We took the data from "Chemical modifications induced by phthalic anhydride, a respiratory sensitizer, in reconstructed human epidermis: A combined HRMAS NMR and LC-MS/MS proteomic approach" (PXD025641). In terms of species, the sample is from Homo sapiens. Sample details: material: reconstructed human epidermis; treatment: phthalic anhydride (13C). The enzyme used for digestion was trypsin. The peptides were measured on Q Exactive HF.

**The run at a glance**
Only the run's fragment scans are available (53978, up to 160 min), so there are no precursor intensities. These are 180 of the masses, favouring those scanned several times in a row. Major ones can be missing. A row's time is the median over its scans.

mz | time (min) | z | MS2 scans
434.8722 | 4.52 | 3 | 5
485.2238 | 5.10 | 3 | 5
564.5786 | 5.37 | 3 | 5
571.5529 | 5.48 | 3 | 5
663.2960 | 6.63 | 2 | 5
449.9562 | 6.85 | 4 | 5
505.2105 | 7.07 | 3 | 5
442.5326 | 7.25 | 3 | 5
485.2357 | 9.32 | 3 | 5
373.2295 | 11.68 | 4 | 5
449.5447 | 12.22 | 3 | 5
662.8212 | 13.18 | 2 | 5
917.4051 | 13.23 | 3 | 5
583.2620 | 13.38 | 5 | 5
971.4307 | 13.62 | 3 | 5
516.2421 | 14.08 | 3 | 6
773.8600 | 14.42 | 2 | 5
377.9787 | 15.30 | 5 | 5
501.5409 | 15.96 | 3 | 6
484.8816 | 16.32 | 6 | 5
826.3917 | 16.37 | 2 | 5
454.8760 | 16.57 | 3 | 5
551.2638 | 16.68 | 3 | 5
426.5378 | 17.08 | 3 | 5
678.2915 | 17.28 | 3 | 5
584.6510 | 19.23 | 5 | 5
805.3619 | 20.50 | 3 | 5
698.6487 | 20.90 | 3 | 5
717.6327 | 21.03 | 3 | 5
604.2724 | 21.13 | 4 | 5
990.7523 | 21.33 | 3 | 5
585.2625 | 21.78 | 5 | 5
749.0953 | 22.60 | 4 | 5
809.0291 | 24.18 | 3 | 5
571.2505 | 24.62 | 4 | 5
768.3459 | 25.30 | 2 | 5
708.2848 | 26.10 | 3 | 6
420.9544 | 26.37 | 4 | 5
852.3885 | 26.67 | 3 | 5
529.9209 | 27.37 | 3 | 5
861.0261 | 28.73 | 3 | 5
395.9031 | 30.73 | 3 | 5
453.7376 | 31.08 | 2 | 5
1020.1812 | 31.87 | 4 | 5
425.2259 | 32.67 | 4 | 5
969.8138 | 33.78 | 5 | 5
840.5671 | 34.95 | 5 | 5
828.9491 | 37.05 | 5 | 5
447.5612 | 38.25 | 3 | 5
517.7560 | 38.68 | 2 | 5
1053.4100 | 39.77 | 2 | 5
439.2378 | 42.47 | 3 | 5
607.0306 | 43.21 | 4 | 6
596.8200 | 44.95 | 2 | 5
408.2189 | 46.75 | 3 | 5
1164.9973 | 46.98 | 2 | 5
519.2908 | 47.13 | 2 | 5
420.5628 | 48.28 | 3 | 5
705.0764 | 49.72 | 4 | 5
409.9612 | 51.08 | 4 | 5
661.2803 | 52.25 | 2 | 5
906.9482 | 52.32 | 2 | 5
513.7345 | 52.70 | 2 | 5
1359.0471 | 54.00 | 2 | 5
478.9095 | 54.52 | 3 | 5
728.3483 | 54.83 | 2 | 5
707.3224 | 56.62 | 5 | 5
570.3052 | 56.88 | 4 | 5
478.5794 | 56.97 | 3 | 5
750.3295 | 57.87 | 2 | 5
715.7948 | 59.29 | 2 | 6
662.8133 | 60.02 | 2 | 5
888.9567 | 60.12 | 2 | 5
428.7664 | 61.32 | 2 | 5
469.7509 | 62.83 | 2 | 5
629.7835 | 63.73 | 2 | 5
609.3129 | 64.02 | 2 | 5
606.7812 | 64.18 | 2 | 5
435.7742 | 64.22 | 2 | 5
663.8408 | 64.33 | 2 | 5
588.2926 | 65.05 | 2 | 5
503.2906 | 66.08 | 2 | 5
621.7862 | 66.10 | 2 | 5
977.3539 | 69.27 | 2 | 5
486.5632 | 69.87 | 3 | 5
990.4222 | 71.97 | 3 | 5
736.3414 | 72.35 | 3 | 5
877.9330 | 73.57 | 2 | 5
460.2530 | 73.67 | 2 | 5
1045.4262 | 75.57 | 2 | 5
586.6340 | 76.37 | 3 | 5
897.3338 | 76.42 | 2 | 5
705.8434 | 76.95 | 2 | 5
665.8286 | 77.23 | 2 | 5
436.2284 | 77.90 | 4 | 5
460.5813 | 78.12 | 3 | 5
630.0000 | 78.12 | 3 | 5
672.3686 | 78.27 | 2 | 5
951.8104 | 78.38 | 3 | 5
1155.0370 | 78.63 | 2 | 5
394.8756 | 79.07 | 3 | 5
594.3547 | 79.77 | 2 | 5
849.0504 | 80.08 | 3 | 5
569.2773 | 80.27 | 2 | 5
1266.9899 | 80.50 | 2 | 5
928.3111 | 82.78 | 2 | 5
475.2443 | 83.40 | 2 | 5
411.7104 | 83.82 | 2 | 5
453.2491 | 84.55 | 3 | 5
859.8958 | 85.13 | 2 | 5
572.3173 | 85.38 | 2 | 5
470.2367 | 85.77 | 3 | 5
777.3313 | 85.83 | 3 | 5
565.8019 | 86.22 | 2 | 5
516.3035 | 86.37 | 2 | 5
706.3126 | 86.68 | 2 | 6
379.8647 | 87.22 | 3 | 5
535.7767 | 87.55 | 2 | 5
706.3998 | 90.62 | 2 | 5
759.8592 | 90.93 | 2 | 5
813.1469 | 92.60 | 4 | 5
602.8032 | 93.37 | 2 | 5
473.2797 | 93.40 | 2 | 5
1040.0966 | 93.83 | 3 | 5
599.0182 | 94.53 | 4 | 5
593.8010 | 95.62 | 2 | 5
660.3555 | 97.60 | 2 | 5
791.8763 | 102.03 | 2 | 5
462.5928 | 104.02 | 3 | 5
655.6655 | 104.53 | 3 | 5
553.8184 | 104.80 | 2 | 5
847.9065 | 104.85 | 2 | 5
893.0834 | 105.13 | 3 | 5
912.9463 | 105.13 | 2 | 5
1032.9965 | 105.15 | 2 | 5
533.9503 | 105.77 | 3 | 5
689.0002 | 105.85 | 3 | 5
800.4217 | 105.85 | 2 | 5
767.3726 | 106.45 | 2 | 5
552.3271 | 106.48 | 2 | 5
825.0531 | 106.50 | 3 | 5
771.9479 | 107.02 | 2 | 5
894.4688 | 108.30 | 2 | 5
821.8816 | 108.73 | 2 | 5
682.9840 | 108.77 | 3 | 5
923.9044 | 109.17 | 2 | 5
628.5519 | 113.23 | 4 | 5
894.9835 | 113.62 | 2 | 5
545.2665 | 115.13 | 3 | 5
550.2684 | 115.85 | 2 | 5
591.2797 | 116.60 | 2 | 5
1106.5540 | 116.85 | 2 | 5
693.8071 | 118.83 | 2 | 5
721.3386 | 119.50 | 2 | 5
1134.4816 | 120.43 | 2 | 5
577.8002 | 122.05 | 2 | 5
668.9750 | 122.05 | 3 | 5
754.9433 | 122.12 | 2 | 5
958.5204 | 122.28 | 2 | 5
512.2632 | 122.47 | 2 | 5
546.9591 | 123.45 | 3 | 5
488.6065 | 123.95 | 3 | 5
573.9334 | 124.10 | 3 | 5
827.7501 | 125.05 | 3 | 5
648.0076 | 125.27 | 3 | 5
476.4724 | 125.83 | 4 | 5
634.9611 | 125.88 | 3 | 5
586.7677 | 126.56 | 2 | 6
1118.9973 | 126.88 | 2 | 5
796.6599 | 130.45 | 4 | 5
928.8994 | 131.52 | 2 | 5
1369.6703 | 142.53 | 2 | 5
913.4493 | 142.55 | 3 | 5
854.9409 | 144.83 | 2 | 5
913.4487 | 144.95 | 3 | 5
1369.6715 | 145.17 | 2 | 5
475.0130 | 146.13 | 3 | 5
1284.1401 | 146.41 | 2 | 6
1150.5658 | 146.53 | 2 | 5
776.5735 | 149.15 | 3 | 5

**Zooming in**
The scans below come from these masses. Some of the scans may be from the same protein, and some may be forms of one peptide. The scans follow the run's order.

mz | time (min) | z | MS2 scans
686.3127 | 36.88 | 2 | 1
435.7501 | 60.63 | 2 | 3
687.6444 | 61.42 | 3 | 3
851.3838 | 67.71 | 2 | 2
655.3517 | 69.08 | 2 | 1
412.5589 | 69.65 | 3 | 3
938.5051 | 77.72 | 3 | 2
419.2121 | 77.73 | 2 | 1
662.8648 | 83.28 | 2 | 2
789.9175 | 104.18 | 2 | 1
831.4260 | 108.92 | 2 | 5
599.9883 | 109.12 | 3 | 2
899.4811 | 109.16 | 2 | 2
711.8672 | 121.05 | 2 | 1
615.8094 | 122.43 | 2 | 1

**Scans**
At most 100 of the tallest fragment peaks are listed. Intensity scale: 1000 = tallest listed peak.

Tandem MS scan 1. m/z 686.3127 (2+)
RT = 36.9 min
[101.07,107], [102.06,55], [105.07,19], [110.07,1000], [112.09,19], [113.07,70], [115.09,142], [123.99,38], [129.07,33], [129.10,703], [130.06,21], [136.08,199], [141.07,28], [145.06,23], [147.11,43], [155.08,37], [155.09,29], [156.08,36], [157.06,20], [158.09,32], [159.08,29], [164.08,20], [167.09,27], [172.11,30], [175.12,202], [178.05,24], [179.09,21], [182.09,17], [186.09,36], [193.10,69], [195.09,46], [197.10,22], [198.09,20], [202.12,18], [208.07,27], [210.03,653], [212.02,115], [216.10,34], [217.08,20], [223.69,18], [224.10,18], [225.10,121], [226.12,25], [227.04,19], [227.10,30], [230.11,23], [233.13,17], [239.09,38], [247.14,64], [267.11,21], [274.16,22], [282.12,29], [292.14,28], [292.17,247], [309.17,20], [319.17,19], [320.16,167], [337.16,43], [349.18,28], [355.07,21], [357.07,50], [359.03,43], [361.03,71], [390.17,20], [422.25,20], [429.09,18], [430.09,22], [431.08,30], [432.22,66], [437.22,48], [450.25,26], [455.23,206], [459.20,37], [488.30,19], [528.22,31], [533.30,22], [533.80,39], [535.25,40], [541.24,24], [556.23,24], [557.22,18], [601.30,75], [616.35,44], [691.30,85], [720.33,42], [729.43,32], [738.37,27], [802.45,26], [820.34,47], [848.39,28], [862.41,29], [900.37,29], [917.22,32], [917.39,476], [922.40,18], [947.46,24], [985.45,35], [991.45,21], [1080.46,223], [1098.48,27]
Matches:
  YKYPEGSDQER	0.99
From: Protein-glutamine gamma-glutamyltransferase E (TGM3, Q08188)
Labelled peaks: y8 at 917.39, b2 at 292.17, y9 at 1080.46, b3 at 455.23, y1 at 175.12, imm. Y at 136.08, imm. Q at 101.07, y6 at 691.30, y3 at 432.22, imm. E at 102.06, b3-H2O at 437.22, y7 at 820.34, b6-H2O at 720.33, b4-NH3 at 535.25, y8 2+ at 459.20, y1-NH3 at 158.09, y8-NH3 at 900.37, b2-H2O at 274.16, internal YPE at 390.17, imm. R-NH3 at 112.09

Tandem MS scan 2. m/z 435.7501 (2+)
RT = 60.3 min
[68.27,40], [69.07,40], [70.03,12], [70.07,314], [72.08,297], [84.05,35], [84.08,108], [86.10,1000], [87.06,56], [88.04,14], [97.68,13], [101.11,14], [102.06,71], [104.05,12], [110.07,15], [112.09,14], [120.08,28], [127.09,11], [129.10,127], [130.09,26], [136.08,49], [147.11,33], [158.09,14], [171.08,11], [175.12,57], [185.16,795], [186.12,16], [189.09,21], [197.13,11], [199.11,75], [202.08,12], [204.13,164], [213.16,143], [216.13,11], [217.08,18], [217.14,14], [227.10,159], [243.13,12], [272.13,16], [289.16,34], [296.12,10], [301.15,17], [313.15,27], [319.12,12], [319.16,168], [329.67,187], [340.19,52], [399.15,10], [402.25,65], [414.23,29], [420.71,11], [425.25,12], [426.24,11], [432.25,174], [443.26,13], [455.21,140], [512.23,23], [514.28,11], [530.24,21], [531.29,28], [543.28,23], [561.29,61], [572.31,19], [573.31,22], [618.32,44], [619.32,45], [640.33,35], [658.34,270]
Matches:
  VIPELN(deam)GK	0.99
From: Glyceraldehyde-3-phosphate dehydrogenase (GAPDH, P04406)
Labelled peaks: imm. L/I at 86.10, a2 at 185.16, imm. P at 70.07, imm. V at 72.08, y6 at 658.34, y6 2+ at 329.67, y4 at 432.25, y3 at 319.16, y2 at 204.13, internal PE at 227.10, b2 at 213.16, internal PELN(deam) at 455.21, y1-H2O at 129.10, imm. K-NH3 at 84.08, internal PE-CO at 199.11, imm. E at 102.06, y5 at 561.29, internal IPE at 340.19, y6-H2O at 640.33, imm. E-H2O at 84.05, y1 at 147.11, y4-H2O at 414.23, y1-NH3 at 130.09, y5-H2O at 543.28, internal PELN(deam)G at 512.23, y3-H2O at 301.15, y2-H2O at 186.12, imm. K at 101.11, internal EL at 243.13

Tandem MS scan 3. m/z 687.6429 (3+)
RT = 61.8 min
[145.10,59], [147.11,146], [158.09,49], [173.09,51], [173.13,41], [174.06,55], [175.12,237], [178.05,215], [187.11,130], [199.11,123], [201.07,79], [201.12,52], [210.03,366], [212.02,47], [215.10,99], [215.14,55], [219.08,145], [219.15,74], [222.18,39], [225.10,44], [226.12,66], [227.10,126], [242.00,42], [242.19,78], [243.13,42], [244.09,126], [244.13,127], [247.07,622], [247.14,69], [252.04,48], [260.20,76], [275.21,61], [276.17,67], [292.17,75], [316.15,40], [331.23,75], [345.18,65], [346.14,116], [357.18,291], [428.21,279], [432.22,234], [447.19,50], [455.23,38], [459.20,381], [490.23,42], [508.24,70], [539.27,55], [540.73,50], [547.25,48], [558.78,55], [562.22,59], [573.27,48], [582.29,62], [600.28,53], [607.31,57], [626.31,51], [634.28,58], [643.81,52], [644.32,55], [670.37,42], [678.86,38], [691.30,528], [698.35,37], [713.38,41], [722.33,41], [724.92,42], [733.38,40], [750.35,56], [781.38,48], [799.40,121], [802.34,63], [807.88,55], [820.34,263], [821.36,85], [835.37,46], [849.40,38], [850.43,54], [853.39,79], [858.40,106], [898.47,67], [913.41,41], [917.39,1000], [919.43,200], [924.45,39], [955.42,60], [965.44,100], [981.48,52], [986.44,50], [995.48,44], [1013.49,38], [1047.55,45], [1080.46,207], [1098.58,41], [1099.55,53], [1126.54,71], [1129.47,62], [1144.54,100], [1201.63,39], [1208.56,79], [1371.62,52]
Relative to scan 1, this peptide measures about 689.30 Da heavier. Shared peaks include that scan's y1, y3, y6, y7, y8, y8 2+ and y9. Moved by the same mass: scan 1's b2 to 981.48 (b8 here), b3 to 1144.54 (b9 here).
Matches:
  MDVTDKYKYPEGSDQER	0.99
From: Protein-glutamine gamma-glutamyltransferase E (TGM3, Q08188)
Labelled peaks: y8 at 917.39, b2 at 247.07, y6 at 691.30, y8 2+ at 459.20, y7 at 820.34, y1 at 175.12, y3 at 432.22, y9 at 1080.46, a2 at 219.08, internal DV-CO at 187.11, internal DK at 244.13, internal PE at 227.10, internal DQ at 244.09, internal PE-CO at 199.11, b3 at 346.14, y14 2+ at 858.40, y16 2+ at 965.44, b9 at 1144.54, internal DV at 215.10, y10 at 1208.56, b7 at 853.39, internal KY at 292.17, b9-H2O at 1126.54, internal TDKY at 508.24, internal TDK at 345.18, y7-H2O at 802.34, b5 at 562.22, y5 at 634.28, y12 2+ at 750.35, y13 2+ at 807.88, internal VT at 201.12, b8 at 981.48, y11 at 1371.62, b4 at 447.19, y9 2+ at 540.73, y1-NH3 at 158.09, y4 at 547.25, b7-H2O at 835.37, internal VT-CO at 173.13, internal DVT at 316.15, y14-H2O 2+ at 849.40, internal YKY at 455.23

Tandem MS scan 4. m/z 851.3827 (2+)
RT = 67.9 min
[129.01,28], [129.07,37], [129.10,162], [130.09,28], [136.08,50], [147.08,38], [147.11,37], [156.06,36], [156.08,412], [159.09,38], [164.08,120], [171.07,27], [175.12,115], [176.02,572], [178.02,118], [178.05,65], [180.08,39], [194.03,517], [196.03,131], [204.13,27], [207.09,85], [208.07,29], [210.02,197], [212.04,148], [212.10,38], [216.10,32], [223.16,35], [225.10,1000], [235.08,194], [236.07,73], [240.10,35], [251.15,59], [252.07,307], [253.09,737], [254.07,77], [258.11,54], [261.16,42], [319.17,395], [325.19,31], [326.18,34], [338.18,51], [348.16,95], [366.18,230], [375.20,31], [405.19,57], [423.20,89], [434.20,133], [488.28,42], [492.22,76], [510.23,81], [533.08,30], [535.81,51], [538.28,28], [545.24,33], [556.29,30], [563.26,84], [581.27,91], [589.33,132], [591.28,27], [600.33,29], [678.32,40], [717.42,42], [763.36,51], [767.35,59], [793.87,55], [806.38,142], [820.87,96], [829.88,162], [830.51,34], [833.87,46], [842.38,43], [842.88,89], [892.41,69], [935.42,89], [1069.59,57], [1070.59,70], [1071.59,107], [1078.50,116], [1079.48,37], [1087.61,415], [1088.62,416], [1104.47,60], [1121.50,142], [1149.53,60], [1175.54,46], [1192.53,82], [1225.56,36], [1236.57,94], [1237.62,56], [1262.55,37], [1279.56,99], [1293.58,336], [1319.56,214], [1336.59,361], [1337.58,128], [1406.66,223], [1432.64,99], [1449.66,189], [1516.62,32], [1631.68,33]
Matches: unidentified

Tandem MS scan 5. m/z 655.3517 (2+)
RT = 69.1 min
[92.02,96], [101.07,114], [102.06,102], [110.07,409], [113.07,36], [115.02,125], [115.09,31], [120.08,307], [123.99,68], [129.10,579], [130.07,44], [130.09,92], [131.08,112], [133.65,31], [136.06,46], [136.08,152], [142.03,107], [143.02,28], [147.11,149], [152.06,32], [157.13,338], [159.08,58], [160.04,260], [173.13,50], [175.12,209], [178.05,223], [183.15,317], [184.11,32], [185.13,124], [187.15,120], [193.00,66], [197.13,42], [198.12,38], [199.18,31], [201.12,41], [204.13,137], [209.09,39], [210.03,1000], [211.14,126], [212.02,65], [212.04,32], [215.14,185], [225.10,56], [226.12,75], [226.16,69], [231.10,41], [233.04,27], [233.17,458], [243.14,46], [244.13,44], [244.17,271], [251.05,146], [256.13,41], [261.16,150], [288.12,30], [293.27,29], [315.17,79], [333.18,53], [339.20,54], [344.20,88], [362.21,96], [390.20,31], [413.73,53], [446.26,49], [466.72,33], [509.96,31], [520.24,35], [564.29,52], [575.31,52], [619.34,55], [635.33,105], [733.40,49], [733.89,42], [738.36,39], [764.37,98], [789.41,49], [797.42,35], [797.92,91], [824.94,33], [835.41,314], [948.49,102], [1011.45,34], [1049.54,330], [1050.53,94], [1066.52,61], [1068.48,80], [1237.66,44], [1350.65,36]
Matches:
  FITLAEAC(cam)TKR	0.99
From: Desmocollin-3 (DSC3, Q14574)
Labelled peaks: a2 at 233.17, y9 at 1049.54, y7 at 835.41, imm. F at 120.08, y1 at 175.12, b2 at 261.16, y5 at 635.33, imm. E at 102.06, y8 at 948.49, y6 at 764.37, b3 at 362.21, b3-H2O at 344.20, y4 at 564.29

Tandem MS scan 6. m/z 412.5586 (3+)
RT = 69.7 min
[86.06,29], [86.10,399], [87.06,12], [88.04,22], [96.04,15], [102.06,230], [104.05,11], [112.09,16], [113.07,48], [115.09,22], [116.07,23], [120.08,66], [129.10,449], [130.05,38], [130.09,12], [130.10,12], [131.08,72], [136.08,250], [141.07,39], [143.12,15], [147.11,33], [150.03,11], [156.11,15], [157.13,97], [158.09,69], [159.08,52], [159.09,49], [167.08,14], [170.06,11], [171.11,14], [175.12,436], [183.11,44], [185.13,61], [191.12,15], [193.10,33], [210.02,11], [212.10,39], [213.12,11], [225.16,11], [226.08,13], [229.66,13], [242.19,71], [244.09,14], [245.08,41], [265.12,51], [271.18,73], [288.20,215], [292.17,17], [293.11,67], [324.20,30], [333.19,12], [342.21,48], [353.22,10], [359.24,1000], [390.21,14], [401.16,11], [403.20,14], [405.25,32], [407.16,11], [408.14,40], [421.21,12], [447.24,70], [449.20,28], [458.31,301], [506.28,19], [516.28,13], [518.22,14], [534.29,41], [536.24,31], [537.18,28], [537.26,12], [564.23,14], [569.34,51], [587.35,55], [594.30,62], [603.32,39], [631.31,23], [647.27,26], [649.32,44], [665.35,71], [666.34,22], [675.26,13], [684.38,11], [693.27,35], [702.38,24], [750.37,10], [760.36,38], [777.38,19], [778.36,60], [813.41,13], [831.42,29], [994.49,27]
Matches: unidentified

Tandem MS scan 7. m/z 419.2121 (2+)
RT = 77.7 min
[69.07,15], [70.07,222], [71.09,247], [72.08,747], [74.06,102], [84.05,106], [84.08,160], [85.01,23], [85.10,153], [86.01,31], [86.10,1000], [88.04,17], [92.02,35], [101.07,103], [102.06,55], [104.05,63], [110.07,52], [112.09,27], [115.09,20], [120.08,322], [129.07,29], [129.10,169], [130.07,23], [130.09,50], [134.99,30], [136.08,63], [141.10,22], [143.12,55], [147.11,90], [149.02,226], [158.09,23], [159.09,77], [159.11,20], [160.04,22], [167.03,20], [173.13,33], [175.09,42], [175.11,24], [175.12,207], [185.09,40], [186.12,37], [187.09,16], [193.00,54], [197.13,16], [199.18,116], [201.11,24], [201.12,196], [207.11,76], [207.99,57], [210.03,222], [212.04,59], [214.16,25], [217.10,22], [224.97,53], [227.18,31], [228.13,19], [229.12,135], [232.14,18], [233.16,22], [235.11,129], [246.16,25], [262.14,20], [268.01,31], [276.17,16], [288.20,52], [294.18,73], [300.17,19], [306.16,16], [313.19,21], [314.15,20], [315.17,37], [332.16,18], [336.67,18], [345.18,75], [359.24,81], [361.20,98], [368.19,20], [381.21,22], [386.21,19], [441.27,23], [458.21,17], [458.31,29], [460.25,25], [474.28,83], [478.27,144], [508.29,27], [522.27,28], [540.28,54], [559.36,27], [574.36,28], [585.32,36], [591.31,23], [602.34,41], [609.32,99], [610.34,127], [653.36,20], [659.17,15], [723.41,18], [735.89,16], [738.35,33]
Matches:
  VEMPSFK	0.99
From: Protein AHNAK2 (AHNAK2, Q8IVF2)
Labelled peaks: imm. V at 72.08, imm. F at 120.08, imm. P at 70.07, a2 at 201.12, y1-H2O at 129.10, imm. K-NH3 at 84.08, y4 at 478.27, b2 at 229.12, imm. E-H2O at 84.05, y1 at 147.11, y2 at 294.18, imm. M at 104.05, imm. E at 102.06, y1-NH3 at 130.09, y6 at 738.35, y4-H2O at 460.25, y3 at 381.21, internal PSF-H2O at 314.15, internal PSF at 332.16, y2-H2O at 276.17
Probable co-eluting peptide: AGKEPGLQIWR, 3+, precursor 418.90. Ions: b2 at 129.07, y1 at 175.12, y2 at 361.20, b4 at 386.21, y3 at 474.28, b6 at 540.28, y4 at 602.34, b7 at 653.36

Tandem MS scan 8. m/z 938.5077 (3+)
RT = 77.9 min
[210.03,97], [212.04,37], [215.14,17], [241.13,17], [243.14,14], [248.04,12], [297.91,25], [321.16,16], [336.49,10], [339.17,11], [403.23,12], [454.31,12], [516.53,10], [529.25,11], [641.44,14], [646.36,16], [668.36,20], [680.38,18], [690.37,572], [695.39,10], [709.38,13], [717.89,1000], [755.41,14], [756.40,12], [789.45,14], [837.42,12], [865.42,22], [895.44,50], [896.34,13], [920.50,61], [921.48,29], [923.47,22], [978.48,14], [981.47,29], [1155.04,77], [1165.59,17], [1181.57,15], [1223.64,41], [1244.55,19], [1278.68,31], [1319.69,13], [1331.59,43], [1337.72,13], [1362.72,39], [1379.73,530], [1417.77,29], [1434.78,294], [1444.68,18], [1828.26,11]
Matches: no confident match

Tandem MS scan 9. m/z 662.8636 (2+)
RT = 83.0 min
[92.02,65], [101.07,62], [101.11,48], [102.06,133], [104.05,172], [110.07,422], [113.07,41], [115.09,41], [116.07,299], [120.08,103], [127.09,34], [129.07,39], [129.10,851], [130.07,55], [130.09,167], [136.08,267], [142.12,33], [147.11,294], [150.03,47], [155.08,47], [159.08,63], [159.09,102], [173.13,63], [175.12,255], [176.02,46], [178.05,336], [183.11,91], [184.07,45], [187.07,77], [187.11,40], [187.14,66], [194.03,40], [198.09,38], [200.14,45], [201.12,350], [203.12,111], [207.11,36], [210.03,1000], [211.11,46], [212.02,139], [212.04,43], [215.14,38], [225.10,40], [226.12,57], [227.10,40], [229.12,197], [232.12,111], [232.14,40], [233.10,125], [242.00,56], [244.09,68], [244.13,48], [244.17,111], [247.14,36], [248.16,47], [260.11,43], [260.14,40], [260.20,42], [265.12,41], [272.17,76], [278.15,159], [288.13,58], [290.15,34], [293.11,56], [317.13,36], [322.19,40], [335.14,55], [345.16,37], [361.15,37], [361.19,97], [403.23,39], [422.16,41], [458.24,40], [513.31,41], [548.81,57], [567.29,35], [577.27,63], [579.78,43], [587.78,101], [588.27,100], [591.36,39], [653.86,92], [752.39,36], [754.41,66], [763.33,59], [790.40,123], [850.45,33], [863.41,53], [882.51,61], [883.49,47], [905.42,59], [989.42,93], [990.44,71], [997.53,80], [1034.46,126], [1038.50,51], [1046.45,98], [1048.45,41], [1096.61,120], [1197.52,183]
Matches:
  EVVDKYSLIMK	0.99
From: Desmocollin-3 (DSC3, Q14574)
Labelled peaks: y1-H2O at 129.10, a2 at 201.12, y1 at 147.11, imm. Y at 136.08, b2 at 229.12, imm. M at 104.05, y1-NH3 at 130.09, y2 at 278.15, a1 at 102.06, y9 at 1096.61, prec-H2O 2+ at 653.86, y8 at 997.53, y6 at 754.41, y7 at 882.51, y9 2+ at 548.81, imm. K at 101.11, b2-H2O at 211.11, y2-H2O at 260.14, y5 at 591.36

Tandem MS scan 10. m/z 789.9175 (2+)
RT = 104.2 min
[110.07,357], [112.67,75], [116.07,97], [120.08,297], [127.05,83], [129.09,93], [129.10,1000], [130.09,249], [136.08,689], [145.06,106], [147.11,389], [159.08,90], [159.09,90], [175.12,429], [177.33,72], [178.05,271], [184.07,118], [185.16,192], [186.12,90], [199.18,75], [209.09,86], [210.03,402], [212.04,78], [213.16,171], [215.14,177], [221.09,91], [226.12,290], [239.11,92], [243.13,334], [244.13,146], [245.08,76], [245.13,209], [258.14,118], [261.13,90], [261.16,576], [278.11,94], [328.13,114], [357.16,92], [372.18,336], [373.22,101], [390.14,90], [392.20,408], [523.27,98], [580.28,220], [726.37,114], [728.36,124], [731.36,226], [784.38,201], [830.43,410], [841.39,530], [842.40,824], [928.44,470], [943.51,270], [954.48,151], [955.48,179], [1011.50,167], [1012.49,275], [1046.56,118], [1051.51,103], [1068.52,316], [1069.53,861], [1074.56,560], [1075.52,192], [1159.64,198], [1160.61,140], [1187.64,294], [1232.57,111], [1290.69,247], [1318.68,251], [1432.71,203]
Matches:
  RGQNFQVLMIMNK	0.99
From: Protein-glutamine gamma-glutamyltransferase E (TGM3, Q08188)
Labelled peaks: y1-H2O at 129.10, y2 at 261.16, b9 at 1074.56, b7 at 830.43, y3 at 392.20, y1 at 147.11, imm. F at 120.08, b10 at 1187.64, b8 at 943.51, b11 at 1318.68, y1-NH3 at 130.09, a11 at 1290.69, b6 at 731.36, b12 at 1432.71, a10 at 1159.64, y2-NH3 at 244.13, a9 at 1046.56

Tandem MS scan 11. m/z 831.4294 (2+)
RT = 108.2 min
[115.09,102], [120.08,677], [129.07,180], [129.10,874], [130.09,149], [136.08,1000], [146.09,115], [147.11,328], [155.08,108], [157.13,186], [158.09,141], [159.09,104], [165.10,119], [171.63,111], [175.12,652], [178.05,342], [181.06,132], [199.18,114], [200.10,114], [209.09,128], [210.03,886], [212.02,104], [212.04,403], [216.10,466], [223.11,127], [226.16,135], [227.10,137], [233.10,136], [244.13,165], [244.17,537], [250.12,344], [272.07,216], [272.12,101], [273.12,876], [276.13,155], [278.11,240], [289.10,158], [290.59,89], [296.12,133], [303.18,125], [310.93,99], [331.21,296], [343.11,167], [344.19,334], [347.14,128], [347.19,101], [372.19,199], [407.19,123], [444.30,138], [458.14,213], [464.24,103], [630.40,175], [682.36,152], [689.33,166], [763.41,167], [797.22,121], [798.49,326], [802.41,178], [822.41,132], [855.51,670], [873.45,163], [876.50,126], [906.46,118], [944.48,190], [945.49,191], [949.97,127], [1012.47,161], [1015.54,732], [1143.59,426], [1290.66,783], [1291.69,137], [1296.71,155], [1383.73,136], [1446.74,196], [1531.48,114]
Matches:
  SQGVFQC(cam)GPASVIGVR	0.99
From: Protein-glutamine gamma-glutamyltransferase E (TGM3, Q08188)
Labelled peaks: b3 at 273.12, y12 at 1290.66, y10 at 1015.54, imm. F at 120.08, y9 at 855.51, y1 at 175.12, b2 at 216.10, y11 at 1143.59, a4 at 344.19, y8 at 798.49, y3 at 331.21, b4 at 372.19, y14 at 1446.74, y6 at 630.40, y1-NH3 at 158.09, y4 at 444.30, prec-H2O 2+ at 822.41

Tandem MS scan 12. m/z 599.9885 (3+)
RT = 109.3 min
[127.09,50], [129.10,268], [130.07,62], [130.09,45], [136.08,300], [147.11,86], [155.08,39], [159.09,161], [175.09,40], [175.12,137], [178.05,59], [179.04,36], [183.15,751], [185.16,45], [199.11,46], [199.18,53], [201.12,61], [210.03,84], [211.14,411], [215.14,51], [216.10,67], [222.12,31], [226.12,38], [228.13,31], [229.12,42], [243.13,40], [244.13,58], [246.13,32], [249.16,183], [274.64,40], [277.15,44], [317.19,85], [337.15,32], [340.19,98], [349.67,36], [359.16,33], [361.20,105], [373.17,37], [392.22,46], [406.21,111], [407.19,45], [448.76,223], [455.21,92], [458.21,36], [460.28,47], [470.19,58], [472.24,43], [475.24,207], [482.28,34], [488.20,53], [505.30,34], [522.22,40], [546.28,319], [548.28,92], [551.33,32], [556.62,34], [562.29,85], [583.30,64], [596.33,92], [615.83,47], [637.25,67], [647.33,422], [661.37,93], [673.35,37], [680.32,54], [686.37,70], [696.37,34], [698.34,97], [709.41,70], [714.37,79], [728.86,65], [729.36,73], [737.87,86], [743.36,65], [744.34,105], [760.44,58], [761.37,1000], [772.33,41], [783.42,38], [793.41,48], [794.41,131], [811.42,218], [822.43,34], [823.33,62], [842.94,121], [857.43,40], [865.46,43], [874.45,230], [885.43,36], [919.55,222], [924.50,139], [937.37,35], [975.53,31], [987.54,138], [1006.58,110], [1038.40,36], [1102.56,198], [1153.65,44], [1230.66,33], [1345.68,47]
Matches:
  IPIEDKDLINTANWR	0.99
From: Desmocollin-3 (DSC3, Q14574)
Labelled peaks: y6 at 761.37, a2 at 183.15, y5 at 647.33, b2 at 211.14, y4 at 546.28, y7 at 874.45, b7 at 811.42, y3 at 475.24, y9 at 1102.56, imm. W at 159.09, b8 at 924.50, y8 at 987.54, y1 at 175.12, y13 2+ at 794.41, y14 2+ at 842.94, b7 2+ at 406.21, y2 at 361.20, y6-NH3 at 744.34, b6-NH3 2+ at 340.19, internal PIEDKD at 698.34, internal PIED at 455.21, y12 2+ at 737.87, y14 3+ at 562.29, y12-NH3 2+ at 729.36, internal NT at 216.10, y12-H2O 2+ at 728.86, y6-H2O at 743.36, internal DL-CO at 201.12, internal DK at 244.13, internal EDKD at 488.20, internal IE-CO at 215.14, b7-H2O at 793.41, y11 at 1345.68, y10 2+ at 615.83, internal DKDL at 472.24, internal DL at 229.12, y7-NH3 at 857.43, internal IE at 243.13, a7 at 783.42, y11 2+ at 673.35, internal EDK at 373.17, y3-NH3 at 458.21, y10 at 1230.66, internal DKD at 359.16, internal IN at 228.13
Probable co-eluting peptide: LYGPTNFSPIINHVAR, 3+, precursor 600.32. Ions: b2 at 277.15, y4 at 482.28, y5 at 596.33, y6 at 709.41, y8 at 919.55, y9 at 1006.58, y10 at 1153.65

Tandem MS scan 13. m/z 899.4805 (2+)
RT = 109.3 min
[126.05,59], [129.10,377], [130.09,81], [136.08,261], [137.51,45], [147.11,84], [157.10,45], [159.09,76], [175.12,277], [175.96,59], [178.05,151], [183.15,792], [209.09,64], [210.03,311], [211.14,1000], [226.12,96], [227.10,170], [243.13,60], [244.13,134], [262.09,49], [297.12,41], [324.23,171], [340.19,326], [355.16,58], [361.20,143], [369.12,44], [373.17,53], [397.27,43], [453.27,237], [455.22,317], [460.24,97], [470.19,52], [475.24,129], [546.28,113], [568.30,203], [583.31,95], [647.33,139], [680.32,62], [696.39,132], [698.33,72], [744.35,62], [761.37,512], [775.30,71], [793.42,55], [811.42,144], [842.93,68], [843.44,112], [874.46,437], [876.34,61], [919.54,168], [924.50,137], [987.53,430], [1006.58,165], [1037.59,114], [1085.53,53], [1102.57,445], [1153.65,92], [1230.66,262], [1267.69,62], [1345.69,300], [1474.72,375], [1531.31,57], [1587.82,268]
Same neutral mass as scan 12, at another charge and at about the same time. Recurring here: scan 12's y5, y6, y7, y8, y9, y10, y11 and y14 2+.
Matches:
  IPIEDKDLINTANWR	0.99
From: Desmocollin-3 (DSC3, Q14574)
Labelled peaks: b2 at 211.14, a2 at 183.15, y6 at 761.37, y9 at 1102.57, y7 at 874.46, y8 at 987.53, y12 at 1474.72, internal PIE at 340.19, internal PIED at 455.22, y11 at 1345.69, y1 at 175.12, y13 at 1587.82, y10 at 1230.66, b4 at 453.27, b5 at 568.30, b3 at 324.23, b7 at 811.42, y2 at 361.20, y5 at 647.33, b8 at 924.50, internal DK at 244.13, b6 at 696.39, y3 at 475.24, b9 at 1037.59, y4 at 546.28, internal PIEDK at 583.31, imm. W at 159.09, internal PIEDKD at 698.33, y14 2+ at 842.93, y6-NH3 at 744.35, internal IE at 243.13, internal EDK-H2O at 355.16, b7-H2O at 793.42, internal EDK at 373.17, y9-NH3 at 1085.53

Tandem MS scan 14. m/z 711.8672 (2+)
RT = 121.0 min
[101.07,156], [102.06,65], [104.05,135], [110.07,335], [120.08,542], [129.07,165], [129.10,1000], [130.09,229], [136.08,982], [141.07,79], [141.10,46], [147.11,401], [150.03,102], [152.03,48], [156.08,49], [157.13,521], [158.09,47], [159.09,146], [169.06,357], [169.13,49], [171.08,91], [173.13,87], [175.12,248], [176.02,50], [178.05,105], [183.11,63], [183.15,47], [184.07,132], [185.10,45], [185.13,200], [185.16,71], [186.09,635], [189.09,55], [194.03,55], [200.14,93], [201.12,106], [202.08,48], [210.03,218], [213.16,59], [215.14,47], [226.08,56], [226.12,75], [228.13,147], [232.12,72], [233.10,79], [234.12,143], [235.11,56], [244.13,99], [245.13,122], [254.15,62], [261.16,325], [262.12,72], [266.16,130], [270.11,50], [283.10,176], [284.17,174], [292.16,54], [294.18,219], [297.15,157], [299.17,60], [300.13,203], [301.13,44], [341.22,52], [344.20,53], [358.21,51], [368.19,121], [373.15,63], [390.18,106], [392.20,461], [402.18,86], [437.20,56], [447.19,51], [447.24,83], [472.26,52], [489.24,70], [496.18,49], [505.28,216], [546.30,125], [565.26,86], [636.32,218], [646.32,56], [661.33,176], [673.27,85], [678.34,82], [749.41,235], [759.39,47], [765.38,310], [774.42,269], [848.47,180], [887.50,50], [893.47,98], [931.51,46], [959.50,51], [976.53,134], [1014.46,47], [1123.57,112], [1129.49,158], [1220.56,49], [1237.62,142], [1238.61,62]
Relative to scan 10, the neutral mass is about 156.10 Da lighter. Recurring here: scan 10's y1, y2 and y3.
Matches:
  GQNFQVLMIMNK	0.99
From: Protein-glutamine gamma-glutamyltransferase E (TGM3, Q08188)
Labelled peaks: y1-H2O at 129.10, b2 at 186.09, imm. F at 120.08, y3 at 392.20, y1 at 147.11, b2-NH3 at 169.06, y2 at 261.16, y6 at 749.41, y1-NH3 at 130.09, y5 at 636.32, y4 at 505.28, b3 at 300.13, y7 at 848.47, b3-NH3 at 283.10, imm. Q at 101.07, imm. M at 104.05, y8 at 976.53, internal QNF at 390.18, y2-NH3 at 244.13, internal NFQV at 489.24, internal VLM at 344.20, internal QVLM at 472.26, internal QVL at 341.22, y8-NH3 at 959.50, internal LMI at 358.21, a2 at 158.09

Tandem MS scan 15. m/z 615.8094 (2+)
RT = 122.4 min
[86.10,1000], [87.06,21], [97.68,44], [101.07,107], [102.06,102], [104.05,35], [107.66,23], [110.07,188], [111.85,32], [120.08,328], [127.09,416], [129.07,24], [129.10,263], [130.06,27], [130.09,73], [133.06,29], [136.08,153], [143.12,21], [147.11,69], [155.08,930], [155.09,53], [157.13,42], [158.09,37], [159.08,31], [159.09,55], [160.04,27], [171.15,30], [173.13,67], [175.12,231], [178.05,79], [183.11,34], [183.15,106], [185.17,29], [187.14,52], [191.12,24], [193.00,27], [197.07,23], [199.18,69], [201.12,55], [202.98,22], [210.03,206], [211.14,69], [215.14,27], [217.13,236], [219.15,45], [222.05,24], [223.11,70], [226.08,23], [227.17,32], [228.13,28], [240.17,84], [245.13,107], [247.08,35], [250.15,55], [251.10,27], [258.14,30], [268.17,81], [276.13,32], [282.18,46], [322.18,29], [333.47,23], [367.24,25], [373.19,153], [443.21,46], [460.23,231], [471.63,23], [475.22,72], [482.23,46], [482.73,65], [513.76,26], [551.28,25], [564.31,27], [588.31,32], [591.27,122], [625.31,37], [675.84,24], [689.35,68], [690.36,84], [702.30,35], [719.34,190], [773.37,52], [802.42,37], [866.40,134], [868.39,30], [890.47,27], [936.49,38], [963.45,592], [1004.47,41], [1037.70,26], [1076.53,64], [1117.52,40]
Matches:
  GPLPFQMPGMR	0.99
From: Protein AHNAK2 (AHNAK2, Q8IVF2)
Labelled peaks: imm. L/I at 86.10, b2 at 155.08, y8 at 963.45, a2 at 127.09, imm. F at 120.08, internal PF-CO at 217.13, y4 at 460.23, y1 at 175.12, y6 at 719.34, internal PFQ at 373.19, y7 at 866.40, y5 at 591.27, internal PF at 245.13, imm. Q at 101.07, internal PL-CO at 183.15, a3 at 240.17, b3 at 268.17, internal PL at 211.14, y9 at 1076.53, b3-H2O at 250.15, y4-NH3 at 443.21, y8 2+ at 482.23, y1-NH3 at 158.09, y6-NH3 at 702.30, imm. M at 104.05, internal FQ at 276.13

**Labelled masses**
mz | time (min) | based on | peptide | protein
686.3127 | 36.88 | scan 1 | YKYPEGSDQER | TGM3
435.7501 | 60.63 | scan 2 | VIPELN(deam)GK | GAPDH
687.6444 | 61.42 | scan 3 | MDVTDKYKYPEGSDQER | TGM3
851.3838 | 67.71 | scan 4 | unknown | -
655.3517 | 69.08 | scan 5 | FITLAEAC(cam)TKR | DSC3
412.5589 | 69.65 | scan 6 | unknown | -
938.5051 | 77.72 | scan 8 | unknown | -
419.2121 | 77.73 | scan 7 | VEMPSFK | AHNAK2
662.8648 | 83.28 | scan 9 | EVVDKYSLIMK | DSC3
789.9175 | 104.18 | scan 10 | RGQNFQVLMIMNK | TGM3
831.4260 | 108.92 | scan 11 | SQGVFQC(cam)GPASVIGVR | TGM3
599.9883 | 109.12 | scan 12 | IPIEDKDLINTANWR | DSC3
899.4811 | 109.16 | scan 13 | IPIEDKDLINTANWR | DSC3
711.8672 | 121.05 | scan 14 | GQNFQVLMIMNK | TGM3
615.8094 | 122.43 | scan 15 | GPLPFQMPGMR | AHNAK2

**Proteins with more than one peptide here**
- Scans 1, 3, 10, 11 and 14: 5 peptides of Protein-glutamine gamma-glutamyltransferase E (TGM3, Q08188). These scans cover residues 34-46, 361-376 and 434-450 of its 693 residues.
- Scans 5, 9, 12 and 13: 3 peptides of Desmocollin-3 (DSC3, Q14574). These scans cover residues 314-324, 376-390 and 886-896 of its 896 residues.
- Scans 7 and 15: 2 peptides of Protein AHNAK2 (AHNAK2, Q8IVF2). These scans cover residues 919-925 and 5304-5314 of its 5795 residues.